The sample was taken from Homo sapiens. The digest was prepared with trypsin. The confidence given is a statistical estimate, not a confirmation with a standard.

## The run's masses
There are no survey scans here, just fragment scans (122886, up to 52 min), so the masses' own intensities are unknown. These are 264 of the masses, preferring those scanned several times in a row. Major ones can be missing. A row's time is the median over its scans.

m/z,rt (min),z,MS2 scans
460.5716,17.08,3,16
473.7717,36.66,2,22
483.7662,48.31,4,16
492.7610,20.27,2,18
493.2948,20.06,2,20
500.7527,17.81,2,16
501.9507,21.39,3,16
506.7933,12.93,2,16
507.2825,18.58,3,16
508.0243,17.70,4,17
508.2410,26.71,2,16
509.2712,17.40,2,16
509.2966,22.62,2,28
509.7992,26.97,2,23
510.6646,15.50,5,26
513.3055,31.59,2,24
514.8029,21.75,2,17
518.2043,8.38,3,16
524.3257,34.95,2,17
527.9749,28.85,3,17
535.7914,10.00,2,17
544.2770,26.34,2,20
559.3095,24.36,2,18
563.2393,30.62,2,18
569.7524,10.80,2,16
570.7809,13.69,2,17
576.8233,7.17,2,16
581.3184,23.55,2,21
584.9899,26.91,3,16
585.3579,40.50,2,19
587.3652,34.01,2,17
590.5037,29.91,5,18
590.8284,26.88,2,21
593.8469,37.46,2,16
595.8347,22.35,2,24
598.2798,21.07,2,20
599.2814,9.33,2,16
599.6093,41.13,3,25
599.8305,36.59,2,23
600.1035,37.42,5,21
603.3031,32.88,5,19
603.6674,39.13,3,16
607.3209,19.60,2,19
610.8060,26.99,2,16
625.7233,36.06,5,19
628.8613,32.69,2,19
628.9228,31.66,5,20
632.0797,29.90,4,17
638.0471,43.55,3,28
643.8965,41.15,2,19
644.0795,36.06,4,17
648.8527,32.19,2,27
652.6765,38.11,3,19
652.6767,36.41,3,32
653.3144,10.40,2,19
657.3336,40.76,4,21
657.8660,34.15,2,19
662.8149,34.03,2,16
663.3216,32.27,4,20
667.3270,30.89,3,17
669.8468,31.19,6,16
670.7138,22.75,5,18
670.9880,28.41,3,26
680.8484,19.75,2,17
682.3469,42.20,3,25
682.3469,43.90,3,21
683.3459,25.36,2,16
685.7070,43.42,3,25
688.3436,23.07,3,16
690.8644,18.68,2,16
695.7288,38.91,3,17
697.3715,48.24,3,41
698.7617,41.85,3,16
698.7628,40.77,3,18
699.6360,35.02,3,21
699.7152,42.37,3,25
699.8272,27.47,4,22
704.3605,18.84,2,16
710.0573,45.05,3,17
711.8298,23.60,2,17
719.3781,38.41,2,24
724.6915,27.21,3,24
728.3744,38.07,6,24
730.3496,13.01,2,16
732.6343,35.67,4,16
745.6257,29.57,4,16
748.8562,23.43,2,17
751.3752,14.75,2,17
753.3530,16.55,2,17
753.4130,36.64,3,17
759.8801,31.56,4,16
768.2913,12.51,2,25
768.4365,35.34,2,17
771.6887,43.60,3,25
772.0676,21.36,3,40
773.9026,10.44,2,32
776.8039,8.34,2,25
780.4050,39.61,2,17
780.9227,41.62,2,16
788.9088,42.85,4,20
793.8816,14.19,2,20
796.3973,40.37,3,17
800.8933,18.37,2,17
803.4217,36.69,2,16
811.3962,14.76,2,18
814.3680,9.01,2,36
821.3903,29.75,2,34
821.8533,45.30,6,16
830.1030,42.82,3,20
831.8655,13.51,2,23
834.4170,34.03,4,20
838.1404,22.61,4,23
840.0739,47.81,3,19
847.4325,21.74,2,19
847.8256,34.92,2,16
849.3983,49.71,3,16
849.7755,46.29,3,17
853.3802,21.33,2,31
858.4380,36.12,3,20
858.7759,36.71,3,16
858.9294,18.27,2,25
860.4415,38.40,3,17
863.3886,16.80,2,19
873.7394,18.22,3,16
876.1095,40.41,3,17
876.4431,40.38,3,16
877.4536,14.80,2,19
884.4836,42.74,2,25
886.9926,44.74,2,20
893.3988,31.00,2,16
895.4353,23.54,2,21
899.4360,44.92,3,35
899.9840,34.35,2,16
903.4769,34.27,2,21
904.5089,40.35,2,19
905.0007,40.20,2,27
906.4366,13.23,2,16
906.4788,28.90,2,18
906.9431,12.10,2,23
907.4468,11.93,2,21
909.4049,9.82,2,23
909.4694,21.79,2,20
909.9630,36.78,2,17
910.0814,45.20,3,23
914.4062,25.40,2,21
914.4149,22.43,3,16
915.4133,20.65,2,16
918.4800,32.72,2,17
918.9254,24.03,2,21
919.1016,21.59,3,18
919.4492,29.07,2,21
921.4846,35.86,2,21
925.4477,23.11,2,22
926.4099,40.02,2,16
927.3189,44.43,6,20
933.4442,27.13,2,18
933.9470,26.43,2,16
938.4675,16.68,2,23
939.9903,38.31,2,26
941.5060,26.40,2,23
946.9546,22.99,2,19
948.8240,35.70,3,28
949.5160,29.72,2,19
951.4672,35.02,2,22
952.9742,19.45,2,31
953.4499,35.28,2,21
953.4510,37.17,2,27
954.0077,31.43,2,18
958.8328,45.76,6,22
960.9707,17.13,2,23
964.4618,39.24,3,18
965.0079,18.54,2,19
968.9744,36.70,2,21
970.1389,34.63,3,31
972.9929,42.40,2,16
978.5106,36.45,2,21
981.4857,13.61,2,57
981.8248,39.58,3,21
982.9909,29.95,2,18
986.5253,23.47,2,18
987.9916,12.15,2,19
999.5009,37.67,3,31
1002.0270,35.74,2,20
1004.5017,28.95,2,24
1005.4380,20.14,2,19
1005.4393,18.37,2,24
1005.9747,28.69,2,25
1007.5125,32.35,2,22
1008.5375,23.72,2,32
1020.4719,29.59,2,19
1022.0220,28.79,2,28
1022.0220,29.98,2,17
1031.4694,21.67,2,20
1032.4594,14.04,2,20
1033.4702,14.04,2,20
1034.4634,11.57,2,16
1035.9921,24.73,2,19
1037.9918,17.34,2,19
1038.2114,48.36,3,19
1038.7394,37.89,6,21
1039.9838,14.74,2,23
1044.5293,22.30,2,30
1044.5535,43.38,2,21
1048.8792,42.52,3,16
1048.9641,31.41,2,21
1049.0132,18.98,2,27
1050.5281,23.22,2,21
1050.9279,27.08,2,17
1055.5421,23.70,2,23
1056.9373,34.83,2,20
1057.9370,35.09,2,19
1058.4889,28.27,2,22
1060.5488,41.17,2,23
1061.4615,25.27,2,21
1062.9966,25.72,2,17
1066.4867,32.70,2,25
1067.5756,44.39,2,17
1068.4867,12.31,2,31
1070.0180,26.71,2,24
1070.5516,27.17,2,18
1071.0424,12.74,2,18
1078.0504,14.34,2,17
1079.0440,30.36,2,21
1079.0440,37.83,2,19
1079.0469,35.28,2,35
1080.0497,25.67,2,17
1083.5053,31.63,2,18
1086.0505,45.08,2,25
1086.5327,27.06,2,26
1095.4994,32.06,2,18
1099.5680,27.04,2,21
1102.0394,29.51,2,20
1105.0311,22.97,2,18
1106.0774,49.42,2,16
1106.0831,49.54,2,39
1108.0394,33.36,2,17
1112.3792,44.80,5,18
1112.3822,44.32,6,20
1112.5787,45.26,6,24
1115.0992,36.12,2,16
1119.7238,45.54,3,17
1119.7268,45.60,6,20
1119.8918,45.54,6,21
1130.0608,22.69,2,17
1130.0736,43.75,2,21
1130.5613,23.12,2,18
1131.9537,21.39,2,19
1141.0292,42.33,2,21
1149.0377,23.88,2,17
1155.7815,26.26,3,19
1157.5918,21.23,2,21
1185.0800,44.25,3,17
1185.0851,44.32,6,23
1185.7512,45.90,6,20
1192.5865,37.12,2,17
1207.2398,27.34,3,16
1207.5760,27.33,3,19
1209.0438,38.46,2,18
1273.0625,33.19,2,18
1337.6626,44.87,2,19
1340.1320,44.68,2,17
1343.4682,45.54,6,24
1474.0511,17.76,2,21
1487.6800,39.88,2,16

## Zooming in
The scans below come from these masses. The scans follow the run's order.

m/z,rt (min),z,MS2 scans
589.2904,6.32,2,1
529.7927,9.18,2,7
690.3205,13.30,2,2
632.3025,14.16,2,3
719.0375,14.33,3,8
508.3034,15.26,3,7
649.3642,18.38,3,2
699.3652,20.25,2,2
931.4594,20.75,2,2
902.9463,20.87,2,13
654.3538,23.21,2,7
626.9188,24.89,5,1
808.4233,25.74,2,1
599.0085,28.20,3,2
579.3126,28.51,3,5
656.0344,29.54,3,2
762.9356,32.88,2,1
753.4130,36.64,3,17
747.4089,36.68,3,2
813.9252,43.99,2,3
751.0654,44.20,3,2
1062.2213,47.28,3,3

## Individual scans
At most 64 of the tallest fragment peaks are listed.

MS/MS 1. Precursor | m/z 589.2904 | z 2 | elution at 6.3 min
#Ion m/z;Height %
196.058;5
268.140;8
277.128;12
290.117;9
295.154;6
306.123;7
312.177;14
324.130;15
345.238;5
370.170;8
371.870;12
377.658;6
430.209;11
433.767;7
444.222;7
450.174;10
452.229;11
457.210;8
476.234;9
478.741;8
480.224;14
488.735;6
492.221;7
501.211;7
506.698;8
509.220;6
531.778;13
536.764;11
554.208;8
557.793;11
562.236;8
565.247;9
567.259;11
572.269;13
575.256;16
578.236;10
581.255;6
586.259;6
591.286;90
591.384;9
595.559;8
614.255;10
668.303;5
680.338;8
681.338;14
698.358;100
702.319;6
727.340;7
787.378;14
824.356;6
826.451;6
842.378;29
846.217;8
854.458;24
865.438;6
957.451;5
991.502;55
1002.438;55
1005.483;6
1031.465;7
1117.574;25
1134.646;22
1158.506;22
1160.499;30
Assigned peaks:
312.177 → y2
698.358 → y6
854.458 → y7
991.502 → y8
531.778 → y9++
324.130 → b3
480.224 → b4
567.259 → b5
295.154 → y2-NH3
680.338 → y6-H2O
681.338 → y6-NH3
306.123 → b3-H2O
452.229 → a4
Candidate: DAHK(+27.99)SEVAHR (confidence 90%)

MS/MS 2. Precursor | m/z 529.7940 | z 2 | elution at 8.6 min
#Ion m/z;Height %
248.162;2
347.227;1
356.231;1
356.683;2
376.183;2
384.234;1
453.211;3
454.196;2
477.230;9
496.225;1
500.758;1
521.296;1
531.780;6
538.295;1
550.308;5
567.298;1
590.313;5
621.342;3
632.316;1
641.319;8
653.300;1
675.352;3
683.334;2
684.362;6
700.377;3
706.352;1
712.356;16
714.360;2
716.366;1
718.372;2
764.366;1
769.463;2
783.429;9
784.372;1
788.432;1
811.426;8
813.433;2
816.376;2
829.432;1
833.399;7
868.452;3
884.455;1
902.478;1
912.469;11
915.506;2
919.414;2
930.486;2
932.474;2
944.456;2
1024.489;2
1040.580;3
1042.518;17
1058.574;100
Assigned peaks:
248.162 → y2
347.227 → y3
675.352 → y6
788.432 → y7
902.478 → y8
384.234 → b3
641.319 → b5
712.356 → b6
356.683 → b6++
811.426 → b7
912.469 → b8
884.455 → y8-H2O
684.362 → a6
783.429 → a7
1058.574 → prec
Candidate: RNIPC(+57.02)AVTK (confidence 99%)

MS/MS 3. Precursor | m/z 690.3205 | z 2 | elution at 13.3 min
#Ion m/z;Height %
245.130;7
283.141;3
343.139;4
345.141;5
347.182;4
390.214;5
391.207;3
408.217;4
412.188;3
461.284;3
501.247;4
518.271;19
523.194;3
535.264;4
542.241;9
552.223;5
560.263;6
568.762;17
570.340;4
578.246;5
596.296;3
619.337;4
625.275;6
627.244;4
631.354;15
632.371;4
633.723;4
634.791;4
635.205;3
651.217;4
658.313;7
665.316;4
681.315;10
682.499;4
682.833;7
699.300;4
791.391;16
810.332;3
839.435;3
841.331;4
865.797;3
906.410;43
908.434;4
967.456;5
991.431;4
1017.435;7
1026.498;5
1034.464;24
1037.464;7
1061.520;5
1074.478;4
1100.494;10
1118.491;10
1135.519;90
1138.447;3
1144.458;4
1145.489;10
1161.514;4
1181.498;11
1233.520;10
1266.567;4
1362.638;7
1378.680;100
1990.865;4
Assigned peaks:
390.214 → y3
518.271 → y4
631.354 → y5
791.391 → y6
906.410 → y7
1034.464 → y8
1135.519 → y9
1266.567 → y10
245.130 → b2
1118.491 → b9
501.247 → y4-NH3
1017.435 → y8-NH3
625.275 → y10-NH3++
1100.494 → b9-H2O
681.315 → prec-H2O++
345.141 → int TQD
Candidate: LMTQDC(+57.02)LQQSR (confidence 90%)

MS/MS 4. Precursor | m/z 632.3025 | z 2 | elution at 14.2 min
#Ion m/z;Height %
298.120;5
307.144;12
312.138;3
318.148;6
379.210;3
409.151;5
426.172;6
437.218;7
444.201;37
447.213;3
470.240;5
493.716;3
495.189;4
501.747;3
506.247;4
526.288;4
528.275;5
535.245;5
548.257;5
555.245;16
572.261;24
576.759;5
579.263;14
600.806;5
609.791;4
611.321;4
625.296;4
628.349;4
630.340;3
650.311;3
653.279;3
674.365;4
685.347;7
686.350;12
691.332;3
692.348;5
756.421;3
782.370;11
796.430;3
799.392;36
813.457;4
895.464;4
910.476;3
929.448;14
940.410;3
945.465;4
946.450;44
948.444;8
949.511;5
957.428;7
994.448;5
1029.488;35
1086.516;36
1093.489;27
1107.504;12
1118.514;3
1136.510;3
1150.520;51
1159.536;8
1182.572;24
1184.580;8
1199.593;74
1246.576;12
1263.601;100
Assigned peaks:
307.144 → y2
444.201 → y3
572.261 → y4
685.347 → y5
799.392 → y6
946.450 → y7
1093.489 → y8
1150.520 → y9
318.148 → b3
579.263 → b5
692.348 → b6
555.245 → y4-NH3
782.370 → y6-NH3
929.448 → y7-NH3
1086.516 → y9-CH4SO
447.213 → b4-H2O
628.349 → b6-CH4SO
1263.601 → prec
379.210 → int IQH
Candidate: LGM(+15.99)FNIQHC(+57.02)K (confidence 99%)

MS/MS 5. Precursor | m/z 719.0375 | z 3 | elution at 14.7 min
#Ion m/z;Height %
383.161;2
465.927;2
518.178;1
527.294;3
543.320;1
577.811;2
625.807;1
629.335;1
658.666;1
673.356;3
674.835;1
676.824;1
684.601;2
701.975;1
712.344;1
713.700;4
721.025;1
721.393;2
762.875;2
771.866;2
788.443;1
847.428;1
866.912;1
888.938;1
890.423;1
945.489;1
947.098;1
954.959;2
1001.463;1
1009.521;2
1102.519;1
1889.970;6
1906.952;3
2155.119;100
Assigned peaks:
788.443 → y8
527.294 → y10++
577.811 → y11++
1889.970 → y17
945.489 → y17++
1009.521 → y18++
1102.519 → b9
Candidate: HKVYAC(+57.02)E(+14.02)VTHQGLSSPVTK (confidence 20%) or HK(+14.02)VYAC(+57.02)EVTHQGLSSPVTK (confidence 15%) or other (confidence 65%)

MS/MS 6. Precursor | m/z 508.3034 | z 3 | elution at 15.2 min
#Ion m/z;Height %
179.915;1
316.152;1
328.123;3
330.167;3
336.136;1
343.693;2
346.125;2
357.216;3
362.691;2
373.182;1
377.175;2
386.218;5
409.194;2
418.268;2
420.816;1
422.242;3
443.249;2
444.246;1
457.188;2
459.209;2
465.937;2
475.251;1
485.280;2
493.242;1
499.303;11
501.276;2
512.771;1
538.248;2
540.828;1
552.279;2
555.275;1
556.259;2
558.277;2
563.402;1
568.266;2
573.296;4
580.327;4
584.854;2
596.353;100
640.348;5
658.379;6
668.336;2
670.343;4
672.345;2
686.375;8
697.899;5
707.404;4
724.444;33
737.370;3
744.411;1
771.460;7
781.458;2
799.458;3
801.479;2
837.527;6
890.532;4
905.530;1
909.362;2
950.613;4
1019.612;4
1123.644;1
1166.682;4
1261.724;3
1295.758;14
Assigned peaks:
386.218 → y3
499.303 → y4
596.353 → y5
724.444 → y6
837.527 → y7
950.613 → y8
1166.682 → y10
697.899 → y12++
357.216 → b3
444.246 → b4
573.296 → b5
686.375 → b6
343.693 → b6++
799.458 → b7
555.275 → b5-H2O
556.259 → b5-NH3
781.458 → b7-H2O
658.379 → a6
771.460 → a7
316.152 → int VES
330.167 → int SEL
346.125 → int ESE
422.242 → int PINP
443.249 → int SELI
459.209 → int ESEL
Candidate: KVESELIKPINPR (confidence 99%)

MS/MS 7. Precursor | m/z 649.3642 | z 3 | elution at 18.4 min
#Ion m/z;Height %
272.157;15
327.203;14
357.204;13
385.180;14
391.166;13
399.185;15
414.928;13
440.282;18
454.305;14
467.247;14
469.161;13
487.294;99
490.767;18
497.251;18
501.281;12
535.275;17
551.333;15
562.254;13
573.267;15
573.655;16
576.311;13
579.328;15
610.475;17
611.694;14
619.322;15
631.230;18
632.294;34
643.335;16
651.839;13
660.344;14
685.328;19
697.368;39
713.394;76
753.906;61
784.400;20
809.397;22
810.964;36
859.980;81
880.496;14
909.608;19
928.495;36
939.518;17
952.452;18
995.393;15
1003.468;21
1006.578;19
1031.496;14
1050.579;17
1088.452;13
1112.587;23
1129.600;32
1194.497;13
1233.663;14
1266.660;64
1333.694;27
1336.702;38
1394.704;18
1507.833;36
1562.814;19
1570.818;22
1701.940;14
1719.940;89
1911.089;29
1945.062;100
Assigned peaks:
487.294 → y4
713.394 → y6
357.204 → y6++
928.495 → y8
1336.702 → y12
697.368 → y13++
753.906 → y14++
859.980 → y16++
573.655 → y16+++
327.203 → b3
440.282 → b4
660.344 → y12-NH3++
1701.940 → y16-NH3
454.305 → int QVLL
Candidate: VQVLLGAHSLSQPEPSKR (confidence 90%)

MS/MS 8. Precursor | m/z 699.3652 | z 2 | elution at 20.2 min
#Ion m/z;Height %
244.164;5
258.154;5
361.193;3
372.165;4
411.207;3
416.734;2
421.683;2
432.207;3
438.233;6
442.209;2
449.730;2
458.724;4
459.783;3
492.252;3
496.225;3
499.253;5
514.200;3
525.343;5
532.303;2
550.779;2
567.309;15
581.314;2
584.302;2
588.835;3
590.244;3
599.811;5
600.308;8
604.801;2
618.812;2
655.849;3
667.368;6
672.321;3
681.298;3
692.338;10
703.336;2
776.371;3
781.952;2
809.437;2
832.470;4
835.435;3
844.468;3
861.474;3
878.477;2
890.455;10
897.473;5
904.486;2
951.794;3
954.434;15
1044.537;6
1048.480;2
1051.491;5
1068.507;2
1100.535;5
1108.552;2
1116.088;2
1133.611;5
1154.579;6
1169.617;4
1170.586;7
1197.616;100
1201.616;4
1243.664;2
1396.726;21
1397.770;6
Assigned peaks:
244.164 → y2
525.343 → y5
809.437 → y7
1100.535 → y10
550.779 → y10++
1197.616 → y11
655.849 → y12++
1154.579 → b11
832.470 → y8-CH4SO
1133.611 → y11-CH4SO
667.368 → prec-CH4SO++
372.165 → int FSH
Candidate: SLPGFSHM(+15.99)APLPK (confidence 99%)

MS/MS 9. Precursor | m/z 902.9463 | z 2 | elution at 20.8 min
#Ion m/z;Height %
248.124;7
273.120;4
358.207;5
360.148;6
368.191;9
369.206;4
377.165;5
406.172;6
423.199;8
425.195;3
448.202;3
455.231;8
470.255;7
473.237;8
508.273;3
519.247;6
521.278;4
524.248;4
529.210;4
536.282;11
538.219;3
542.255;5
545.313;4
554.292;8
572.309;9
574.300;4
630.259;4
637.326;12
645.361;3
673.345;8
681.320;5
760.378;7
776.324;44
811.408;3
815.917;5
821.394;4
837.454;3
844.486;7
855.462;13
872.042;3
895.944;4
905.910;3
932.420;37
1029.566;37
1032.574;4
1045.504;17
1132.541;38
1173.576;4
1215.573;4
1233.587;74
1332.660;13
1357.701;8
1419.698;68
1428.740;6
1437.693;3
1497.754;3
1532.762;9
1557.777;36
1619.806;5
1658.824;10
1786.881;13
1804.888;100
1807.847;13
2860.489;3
Assigned peaks:
248.124 → y2
377.165 → y3
448.202 → y4
519.247 → y5
776.324 → y7
932.420 → y8
1045.504 → y9
1132.541 → y10
1233.587 → y11
1332.660 → y12
1419.698 → y13
1532.762 → y14
1619.806 → y15
273.120 → b3
473.237 → b5
572.309 → b6
673.345 → b7
760.378 → b8
1029.566 → b10
1357.701 → b13
1428.740 → b14
1557.777 → b15
1658.824 → b16
1215.573 → y11-H2O
368.191 → b4-H2O
455.231 → b5-H2O
554.292 → b6-H2O
855.462 → b9-H2O
821.394 → b16-NH3++
645.361 → a7
1804.888 → prec
529.210 → int PC(+57.02)AAE
630.259 → int PC(+57.02)AAET
Candidate: GQSISVTSIRPC(+57.02)AAETQ (confidence 99%)

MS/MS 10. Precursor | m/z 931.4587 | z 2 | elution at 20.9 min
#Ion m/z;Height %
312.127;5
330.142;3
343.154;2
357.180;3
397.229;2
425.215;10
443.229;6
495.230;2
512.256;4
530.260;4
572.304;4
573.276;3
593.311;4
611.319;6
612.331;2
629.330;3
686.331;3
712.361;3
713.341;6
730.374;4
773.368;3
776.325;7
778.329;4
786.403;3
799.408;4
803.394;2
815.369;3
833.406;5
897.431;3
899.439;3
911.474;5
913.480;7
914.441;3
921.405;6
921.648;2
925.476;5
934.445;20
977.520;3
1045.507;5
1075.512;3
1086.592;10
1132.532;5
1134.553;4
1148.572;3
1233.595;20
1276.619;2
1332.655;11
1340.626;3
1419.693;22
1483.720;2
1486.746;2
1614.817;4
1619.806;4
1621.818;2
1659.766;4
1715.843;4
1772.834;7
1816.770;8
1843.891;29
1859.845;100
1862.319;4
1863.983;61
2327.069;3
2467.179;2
Compared with scan 9, the neutral mass is about 57.02 Da heavier. Recurring here: that scan's y7, y9, y10, y11, y12, y13 and y15. Moved by the same mass: scan 9's b3 to 330.142, b5 to 530.260, b6 to 629.330, b7 to 730.374, b10 to 1086.592.
Assigned peaks:
776.325 → y7
1045.507 → y9
1132.532 → y10
1233.595 → y11
1332.655 → y12
1419.693 → y13
1619.806 → y15
330.142 → b3
443.229 → b4
530.260 → b5
629.330 → b6
730.374 → b7
1086.592 → b10
1614.817 → b15
1715.843 → b16
312.127 → b3-H2O
425.215 → b4-H2O
512.256 → b5-H2O
611.319 → b6-H2O
712.361 → b7-H2O
713.341 → b7-NH3
799.408 → b8-H2O
Candidate: (+57.02)-GQSISVTSIRPC(+57.02)AAETQ (confidence 70%) or other (confidence 30%)

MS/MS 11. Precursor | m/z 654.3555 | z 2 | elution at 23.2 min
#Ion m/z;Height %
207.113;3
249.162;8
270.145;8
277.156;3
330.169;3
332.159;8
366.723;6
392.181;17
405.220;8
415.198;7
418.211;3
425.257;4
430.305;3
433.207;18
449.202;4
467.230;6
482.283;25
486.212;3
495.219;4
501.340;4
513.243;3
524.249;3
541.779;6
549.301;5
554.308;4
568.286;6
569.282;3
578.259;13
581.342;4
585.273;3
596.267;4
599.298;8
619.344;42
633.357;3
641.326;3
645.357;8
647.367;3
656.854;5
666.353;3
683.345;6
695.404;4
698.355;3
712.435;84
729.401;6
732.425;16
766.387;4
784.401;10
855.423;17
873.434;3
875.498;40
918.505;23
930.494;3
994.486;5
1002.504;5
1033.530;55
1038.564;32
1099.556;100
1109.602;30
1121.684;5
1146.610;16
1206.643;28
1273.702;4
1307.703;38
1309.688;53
Assigned peaks:
430.305 → y4
501.340 → y5
712.435 → y7
875.498 → y8
1038.564 → y9
1109.602 → y10
1206.643 → y11
270.145 → b3
433.207 → b4
596.267 → b5
695.404 → y7-NH3
415.198 → b4-H2O
578.259 → b5-H2O
645.357 → prec-H2O++
1307.703 → prec
332.159 → int PAY
Candidate: TPAYYPNAGLIK (confidence 99%)
Probably co-isolated: YLDWIHGHIR (2+, m/z 655.34): b2 277.156, b3 392.181, y4 482.283, y5 619.344, y6 732.425, y7 918.505, y8 1033.530, y9 1146.610

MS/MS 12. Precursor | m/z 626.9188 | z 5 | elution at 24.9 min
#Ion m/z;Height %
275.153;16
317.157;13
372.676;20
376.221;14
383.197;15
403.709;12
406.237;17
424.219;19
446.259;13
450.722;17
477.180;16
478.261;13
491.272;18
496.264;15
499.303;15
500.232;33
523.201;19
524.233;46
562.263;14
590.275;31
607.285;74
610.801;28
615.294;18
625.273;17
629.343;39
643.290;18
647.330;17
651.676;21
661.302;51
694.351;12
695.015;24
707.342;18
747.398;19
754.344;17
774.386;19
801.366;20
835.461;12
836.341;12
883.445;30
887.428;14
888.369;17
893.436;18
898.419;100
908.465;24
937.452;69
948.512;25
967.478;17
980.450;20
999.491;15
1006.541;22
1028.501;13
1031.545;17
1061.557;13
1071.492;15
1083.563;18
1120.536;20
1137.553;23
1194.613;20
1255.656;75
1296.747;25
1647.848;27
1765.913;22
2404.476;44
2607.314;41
Assigned peaks:
376.221 → y3
607.285 → y5
372.676 → y6++
801.366 → y7
898.419 → y8
500.232 → y9++
694.351 → y19+++
2607.314 → y23
661.302 → b6
774.386 → b7
937.452 → b8
629.343 → b17+++
967.478 → y18-H2O++
643.290 → b6-H2O
477.180 → int SDHH
Candidate: ALSDHHIYLEGTLLKPN(-17.03)M(+15.99)VTPGHAC(+57.02)TQK (confidence 25%) or ALSDHHIYLEGTLLKP(+15.99)N(-17.03)MVTPGHAC(+57.02)TQK (confidence 10%) or other (confidence 65%)

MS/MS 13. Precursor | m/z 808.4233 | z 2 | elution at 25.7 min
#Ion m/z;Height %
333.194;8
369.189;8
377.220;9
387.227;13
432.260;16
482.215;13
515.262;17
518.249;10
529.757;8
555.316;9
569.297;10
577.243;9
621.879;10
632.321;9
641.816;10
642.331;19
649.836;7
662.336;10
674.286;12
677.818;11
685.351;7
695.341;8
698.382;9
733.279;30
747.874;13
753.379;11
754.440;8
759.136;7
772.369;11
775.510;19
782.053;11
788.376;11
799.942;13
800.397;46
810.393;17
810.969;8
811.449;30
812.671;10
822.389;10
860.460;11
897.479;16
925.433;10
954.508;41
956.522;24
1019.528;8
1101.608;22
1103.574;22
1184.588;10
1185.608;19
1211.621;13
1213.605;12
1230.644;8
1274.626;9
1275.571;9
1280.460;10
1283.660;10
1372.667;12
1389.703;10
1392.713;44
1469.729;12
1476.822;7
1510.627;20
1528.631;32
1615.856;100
Assigned peaks:
333.194 → y2
432.260 → y3
897.479 → y7
954.508 → y8
695.341 → y11++
515.262 → b4
662.336 → b5
1184.588 → b10
1283.660 → b11
642.331 → b11++
1469.729 → b12
1211.621 → y10-H2O
1372.667 → y11-NH3
369.189 → b3-H2O
Candidate: LLC(+57.02)QFGTVQHVWK (confidence 99%)

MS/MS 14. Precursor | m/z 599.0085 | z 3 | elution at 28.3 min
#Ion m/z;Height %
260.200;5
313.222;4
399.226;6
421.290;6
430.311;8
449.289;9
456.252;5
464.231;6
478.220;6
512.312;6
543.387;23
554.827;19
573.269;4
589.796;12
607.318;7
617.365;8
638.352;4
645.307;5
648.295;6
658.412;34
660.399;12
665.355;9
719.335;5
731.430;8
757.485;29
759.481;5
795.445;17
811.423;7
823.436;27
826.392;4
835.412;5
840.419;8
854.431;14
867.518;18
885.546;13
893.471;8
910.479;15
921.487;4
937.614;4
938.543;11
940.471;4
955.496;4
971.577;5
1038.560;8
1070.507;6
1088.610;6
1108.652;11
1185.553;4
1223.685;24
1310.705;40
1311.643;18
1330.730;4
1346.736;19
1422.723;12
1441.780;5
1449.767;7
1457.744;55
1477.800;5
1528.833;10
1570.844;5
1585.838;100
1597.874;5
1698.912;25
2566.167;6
Assigned peaks:
260.200 → y2
543.387 → y5
658.412 → y6
757.485 → y7
885.546 → y8
1346.736 → y12
449.289 → b4
823.436 → b7
910.479 → b8
1422.723 → b13
867.518 → y8-H2O
665.355 → y12-NH3++
421.290 → a4
399.226 → int DIGL
Candidate: VVLHPNYSQVDIGLIK (confidence 99%)

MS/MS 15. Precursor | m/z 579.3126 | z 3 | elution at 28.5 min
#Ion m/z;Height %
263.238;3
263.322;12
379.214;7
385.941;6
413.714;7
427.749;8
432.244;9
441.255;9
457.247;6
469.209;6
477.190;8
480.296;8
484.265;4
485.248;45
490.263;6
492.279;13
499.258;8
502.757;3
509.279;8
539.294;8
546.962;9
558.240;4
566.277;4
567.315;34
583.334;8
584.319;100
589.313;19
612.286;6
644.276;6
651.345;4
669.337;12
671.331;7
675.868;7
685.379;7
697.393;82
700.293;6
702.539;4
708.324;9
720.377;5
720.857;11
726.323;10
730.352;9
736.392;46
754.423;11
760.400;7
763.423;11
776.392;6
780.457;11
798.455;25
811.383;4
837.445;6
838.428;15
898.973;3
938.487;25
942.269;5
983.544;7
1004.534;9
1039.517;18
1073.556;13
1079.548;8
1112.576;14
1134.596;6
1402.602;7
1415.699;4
Assigned peaks:
589.313 → y5
736.392 → y6
837.445 → y7
938.487 → y8
1039.517 → y9
675.868 → y12++
485.248 → b4
584.319 → b5
697.393 → b6
798.455 → b7
1134.596 → y10-H2O
730.352 → b13-NH3++
Candidate: NRDVVLTTTFVDDIK (confidence 99%)

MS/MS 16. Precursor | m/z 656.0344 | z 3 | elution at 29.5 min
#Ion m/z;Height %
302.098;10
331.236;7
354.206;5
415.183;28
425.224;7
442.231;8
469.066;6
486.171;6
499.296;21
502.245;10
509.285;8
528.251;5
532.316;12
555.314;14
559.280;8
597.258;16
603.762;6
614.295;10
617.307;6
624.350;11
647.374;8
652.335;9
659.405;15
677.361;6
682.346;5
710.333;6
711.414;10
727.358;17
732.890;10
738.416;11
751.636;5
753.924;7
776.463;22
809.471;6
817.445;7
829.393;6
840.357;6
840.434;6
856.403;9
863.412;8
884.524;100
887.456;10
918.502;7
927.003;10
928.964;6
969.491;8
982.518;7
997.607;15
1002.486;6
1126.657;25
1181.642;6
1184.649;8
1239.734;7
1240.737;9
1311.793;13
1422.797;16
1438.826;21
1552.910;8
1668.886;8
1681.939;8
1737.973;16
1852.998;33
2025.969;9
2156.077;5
Assigned peaks:
331.236 → y3
659.405 → y6
884.524 → y8
997.607 → y9
499.296 → y9++
1126.657 → y10
1239.734 → y11
1438.826 → y13
776.463 → y14++
1737.973 → y16
1852.998 → y17
927.003 → y17++
415.183 → b4
727.358 → b7
840.434 → b8
969.491 → b9
753.924 → b14++
555.314 → y10-NH3++
647.374 → y12-NH3++
711.414 → y13-NH3++
918.502 → y17-NH3++
710.333 → b7-NH3
302.098 → int N(+0.98)GE
442.231 → int EIQA
1240.737 → y11 M+1
Candidate: LN(+0.98)GEIQALELPQKAEALK (confidence 95%)

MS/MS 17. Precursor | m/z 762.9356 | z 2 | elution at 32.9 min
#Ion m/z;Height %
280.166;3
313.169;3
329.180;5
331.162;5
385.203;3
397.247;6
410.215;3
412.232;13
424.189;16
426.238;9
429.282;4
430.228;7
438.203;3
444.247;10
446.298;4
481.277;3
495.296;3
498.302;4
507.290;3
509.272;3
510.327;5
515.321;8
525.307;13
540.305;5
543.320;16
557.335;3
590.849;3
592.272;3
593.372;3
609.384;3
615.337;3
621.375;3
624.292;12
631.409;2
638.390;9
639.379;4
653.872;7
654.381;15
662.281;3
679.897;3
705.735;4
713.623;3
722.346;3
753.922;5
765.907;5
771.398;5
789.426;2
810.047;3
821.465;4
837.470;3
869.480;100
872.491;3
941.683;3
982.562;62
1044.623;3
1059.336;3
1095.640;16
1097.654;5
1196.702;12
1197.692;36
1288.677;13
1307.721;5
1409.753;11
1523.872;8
Assigned peaks:
446.298 → y4
869.480 → y7
982.562 → y8
1095.640 → y9
1196.702 → y10
329.180 → b3
430.228 → b4
543.320 → b5
426.238 → y7-H2O++
1307.721 → y11-NH3
653.872 → y11-H2O++
525.307 → b5-H2O
638.390 → b6-H2O
639.379 → b6-NH3
515.321 → a5
753.922 → prec-H2O++
331.162 → int TQT
424.189 → int PYY
444.247 → int TQTL
Candidate: VTQTLIPYYISVK (confidence 90%)

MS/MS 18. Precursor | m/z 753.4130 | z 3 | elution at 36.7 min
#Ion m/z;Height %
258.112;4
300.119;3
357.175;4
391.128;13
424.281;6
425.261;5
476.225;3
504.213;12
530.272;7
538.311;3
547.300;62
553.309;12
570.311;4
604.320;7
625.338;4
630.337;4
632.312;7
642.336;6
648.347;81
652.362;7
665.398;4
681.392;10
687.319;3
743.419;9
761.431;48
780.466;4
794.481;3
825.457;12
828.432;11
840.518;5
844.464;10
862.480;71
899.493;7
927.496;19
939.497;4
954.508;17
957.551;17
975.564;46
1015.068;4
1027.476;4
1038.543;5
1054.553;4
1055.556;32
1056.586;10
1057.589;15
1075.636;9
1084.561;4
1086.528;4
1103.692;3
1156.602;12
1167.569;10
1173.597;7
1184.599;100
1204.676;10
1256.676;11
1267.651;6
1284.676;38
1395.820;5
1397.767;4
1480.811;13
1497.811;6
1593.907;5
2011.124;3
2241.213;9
Assigned peaks:
547.300 → y4
648.347 → y5
761.431 → y6
862.480 → y7
975.564 → y8
391.128 → b3
504.213 → b4
632.312 → b5
828.432 → b7
927.496 → b8
1055.556 → b9
1184.599 → b10
642.336 → b11++
1497.811 → b13
530.272 → y4-NH3
630.337 → y5-H2O
743.419 → y6-H2O
844.464 → y7-H2O
957.551 → y8-H2O
2011.124 → y17-NH3
1167.569 → b10-NH3
1156.602 → a10
357.175 → int VQE
Candidate: TEC(+57.02)IKPVVQEVLTITPFQR (confidence 99%)

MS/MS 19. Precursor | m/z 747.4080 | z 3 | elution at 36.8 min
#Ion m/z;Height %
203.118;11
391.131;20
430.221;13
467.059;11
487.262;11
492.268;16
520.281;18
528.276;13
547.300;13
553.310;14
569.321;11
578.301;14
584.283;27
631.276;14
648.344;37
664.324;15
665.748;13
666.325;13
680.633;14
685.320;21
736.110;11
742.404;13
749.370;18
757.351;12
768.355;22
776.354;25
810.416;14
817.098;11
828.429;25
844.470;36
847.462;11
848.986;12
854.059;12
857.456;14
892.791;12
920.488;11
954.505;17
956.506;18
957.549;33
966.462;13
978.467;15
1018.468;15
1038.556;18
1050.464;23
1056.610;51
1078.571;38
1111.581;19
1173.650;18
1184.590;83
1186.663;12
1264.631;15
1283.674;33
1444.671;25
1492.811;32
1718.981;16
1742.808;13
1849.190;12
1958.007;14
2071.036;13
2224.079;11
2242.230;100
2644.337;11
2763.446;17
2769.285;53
Assigned peaks:
547.300 → y4
648.344 → y5
844.470 → y7
957.549 → y8
1056.610 → y9
391.131 → b3
828.429 → b7
528.276 → b9++
1184.590 → b10
1283.674 → b11
847.462 → b15++
1718.981 → y15-H2O
810.416 → b7-H2O
584.283 → b10-NH3++
Candidate: TEC(+57.02)IKPVVQEVLT(-18.01)ITPFQR (confidence 40%) or other (confidence 60%)

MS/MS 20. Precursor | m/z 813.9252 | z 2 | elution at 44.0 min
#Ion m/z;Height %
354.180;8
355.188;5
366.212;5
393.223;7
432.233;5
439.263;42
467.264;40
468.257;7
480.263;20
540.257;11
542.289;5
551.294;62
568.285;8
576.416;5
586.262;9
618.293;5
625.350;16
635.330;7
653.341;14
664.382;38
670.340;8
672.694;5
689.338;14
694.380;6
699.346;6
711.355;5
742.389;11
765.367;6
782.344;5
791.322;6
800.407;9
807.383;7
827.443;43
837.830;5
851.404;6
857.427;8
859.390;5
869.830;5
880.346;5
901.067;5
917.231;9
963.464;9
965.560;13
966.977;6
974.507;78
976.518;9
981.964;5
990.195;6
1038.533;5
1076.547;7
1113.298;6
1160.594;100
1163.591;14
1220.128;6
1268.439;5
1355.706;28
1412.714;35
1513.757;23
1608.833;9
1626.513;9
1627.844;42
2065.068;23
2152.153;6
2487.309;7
Assigned peaks: none made
Candidate: unidentified

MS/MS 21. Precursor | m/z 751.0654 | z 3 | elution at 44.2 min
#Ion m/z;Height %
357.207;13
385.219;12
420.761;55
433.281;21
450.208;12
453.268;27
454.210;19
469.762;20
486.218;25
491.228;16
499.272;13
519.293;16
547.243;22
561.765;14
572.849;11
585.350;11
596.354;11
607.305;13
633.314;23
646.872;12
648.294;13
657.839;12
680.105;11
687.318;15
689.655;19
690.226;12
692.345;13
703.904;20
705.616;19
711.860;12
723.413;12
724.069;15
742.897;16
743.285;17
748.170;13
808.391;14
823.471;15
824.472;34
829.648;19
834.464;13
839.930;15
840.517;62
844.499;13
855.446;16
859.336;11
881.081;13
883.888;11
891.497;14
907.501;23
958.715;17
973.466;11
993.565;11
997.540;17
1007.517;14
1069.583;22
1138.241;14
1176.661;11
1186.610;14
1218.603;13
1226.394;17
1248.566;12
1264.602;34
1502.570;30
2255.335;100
Assigned peaks: none made
Candidate: unassigned

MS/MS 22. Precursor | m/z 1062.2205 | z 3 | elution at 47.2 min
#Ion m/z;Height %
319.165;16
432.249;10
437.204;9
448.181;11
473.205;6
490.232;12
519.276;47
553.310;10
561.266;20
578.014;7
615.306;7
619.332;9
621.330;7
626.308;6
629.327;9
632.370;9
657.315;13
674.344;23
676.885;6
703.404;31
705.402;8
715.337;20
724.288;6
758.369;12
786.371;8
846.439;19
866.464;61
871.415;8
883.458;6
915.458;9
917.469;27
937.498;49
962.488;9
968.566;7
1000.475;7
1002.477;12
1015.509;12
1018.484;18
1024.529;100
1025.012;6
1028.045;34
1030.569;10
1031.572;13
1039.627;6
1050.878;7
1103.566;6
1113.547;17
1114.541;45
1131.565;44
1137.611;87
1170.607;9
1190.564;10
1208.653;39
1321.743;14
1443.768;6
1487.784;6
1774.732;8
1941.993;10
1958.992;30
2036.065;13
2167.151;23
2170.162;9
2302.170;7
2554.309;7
Assigned peaks:
319.165 → y3
432.249 → y4
519.276 → y5
632.370 → y6
703.404 → y7
866.464 → y8
937.498 → y9
1024.529 → y10
1137.611 → y11
1208.653 → y12
1321.743 → y13
2167.151 → y21
448.181 → b4
561.266 → b5
674.344 → b6
1018.484 → b9
1131.565 → b10
2036.065 → y20-H2O
657.315 → b6-NH3
786.371 → b7-NH3
1000.475 → b9-H2O
1113.547 → b10-H2O
1114.541 → b10-NH3
1958.992 → b18-H2O
2302.170 → b22-NH3
1103.566 → a10
437.204 → int STFT
490.232 → int DNFL
Candidate: ADNFLLENTLPAQSTFTLAISAYALSLGDK (confidence 99%)

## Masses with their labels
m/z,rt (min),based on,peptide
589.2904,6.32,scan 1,DAHK(+27.99)SEVAHR
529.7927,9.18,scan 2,RNIPC(+57.02)AVTK
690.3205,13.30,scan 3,LMTQDC(+57.02)LQQSR
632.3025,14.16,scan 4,LGM(+15.99)FNIQHC(+57.02)K
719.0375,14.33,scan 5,HKVYAC(+57.02)E(+14.02)VTHQGLSSPVTK (only a guess)
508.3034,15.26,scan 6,KVESELIKPINPR
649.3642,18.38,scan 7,VQVLLGAHSLSQPEPSKR
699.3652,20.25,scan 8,SLPGFSHM(+15.99)APLPK
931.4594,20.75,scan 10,(+57.02)-GQSISVTSIRPC(+57.02)AAETQ (uncertain)
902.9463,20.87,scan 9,GQSISVTSIRPC(+57.02)AAETQ
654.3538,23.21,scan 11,TPAYYPNAGLIK
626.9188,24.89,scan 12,ALSDHHIYLEGTLLKPN(-17.03)M(+15.99)VTPGHAC(+57.02)TQK (only a guess)
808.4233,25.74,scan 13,LLC(+57.02)QFGTVQHVWK
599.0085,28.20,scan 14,VVLHPNYSQVDIGLIK
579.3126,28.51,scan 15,NRDVVLTTTFVDDIK
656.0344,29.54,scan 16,LN(+0.98)GEIQALELPQKAEALK
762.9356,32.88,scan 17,VTQTLIPYYISVK
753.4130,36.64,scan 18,TEC(+57.02)IKPVVQEVLTITPFQR
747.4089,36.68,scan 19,TEC(+57.02)IKPVVQEVLT(-18.01)ITPFQR (only a guess)
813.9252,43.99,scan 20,unknown
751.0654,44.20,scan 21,unknown
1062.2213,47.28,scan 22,ADNFLLENTLPAQSTFTLAISAYALSLGDK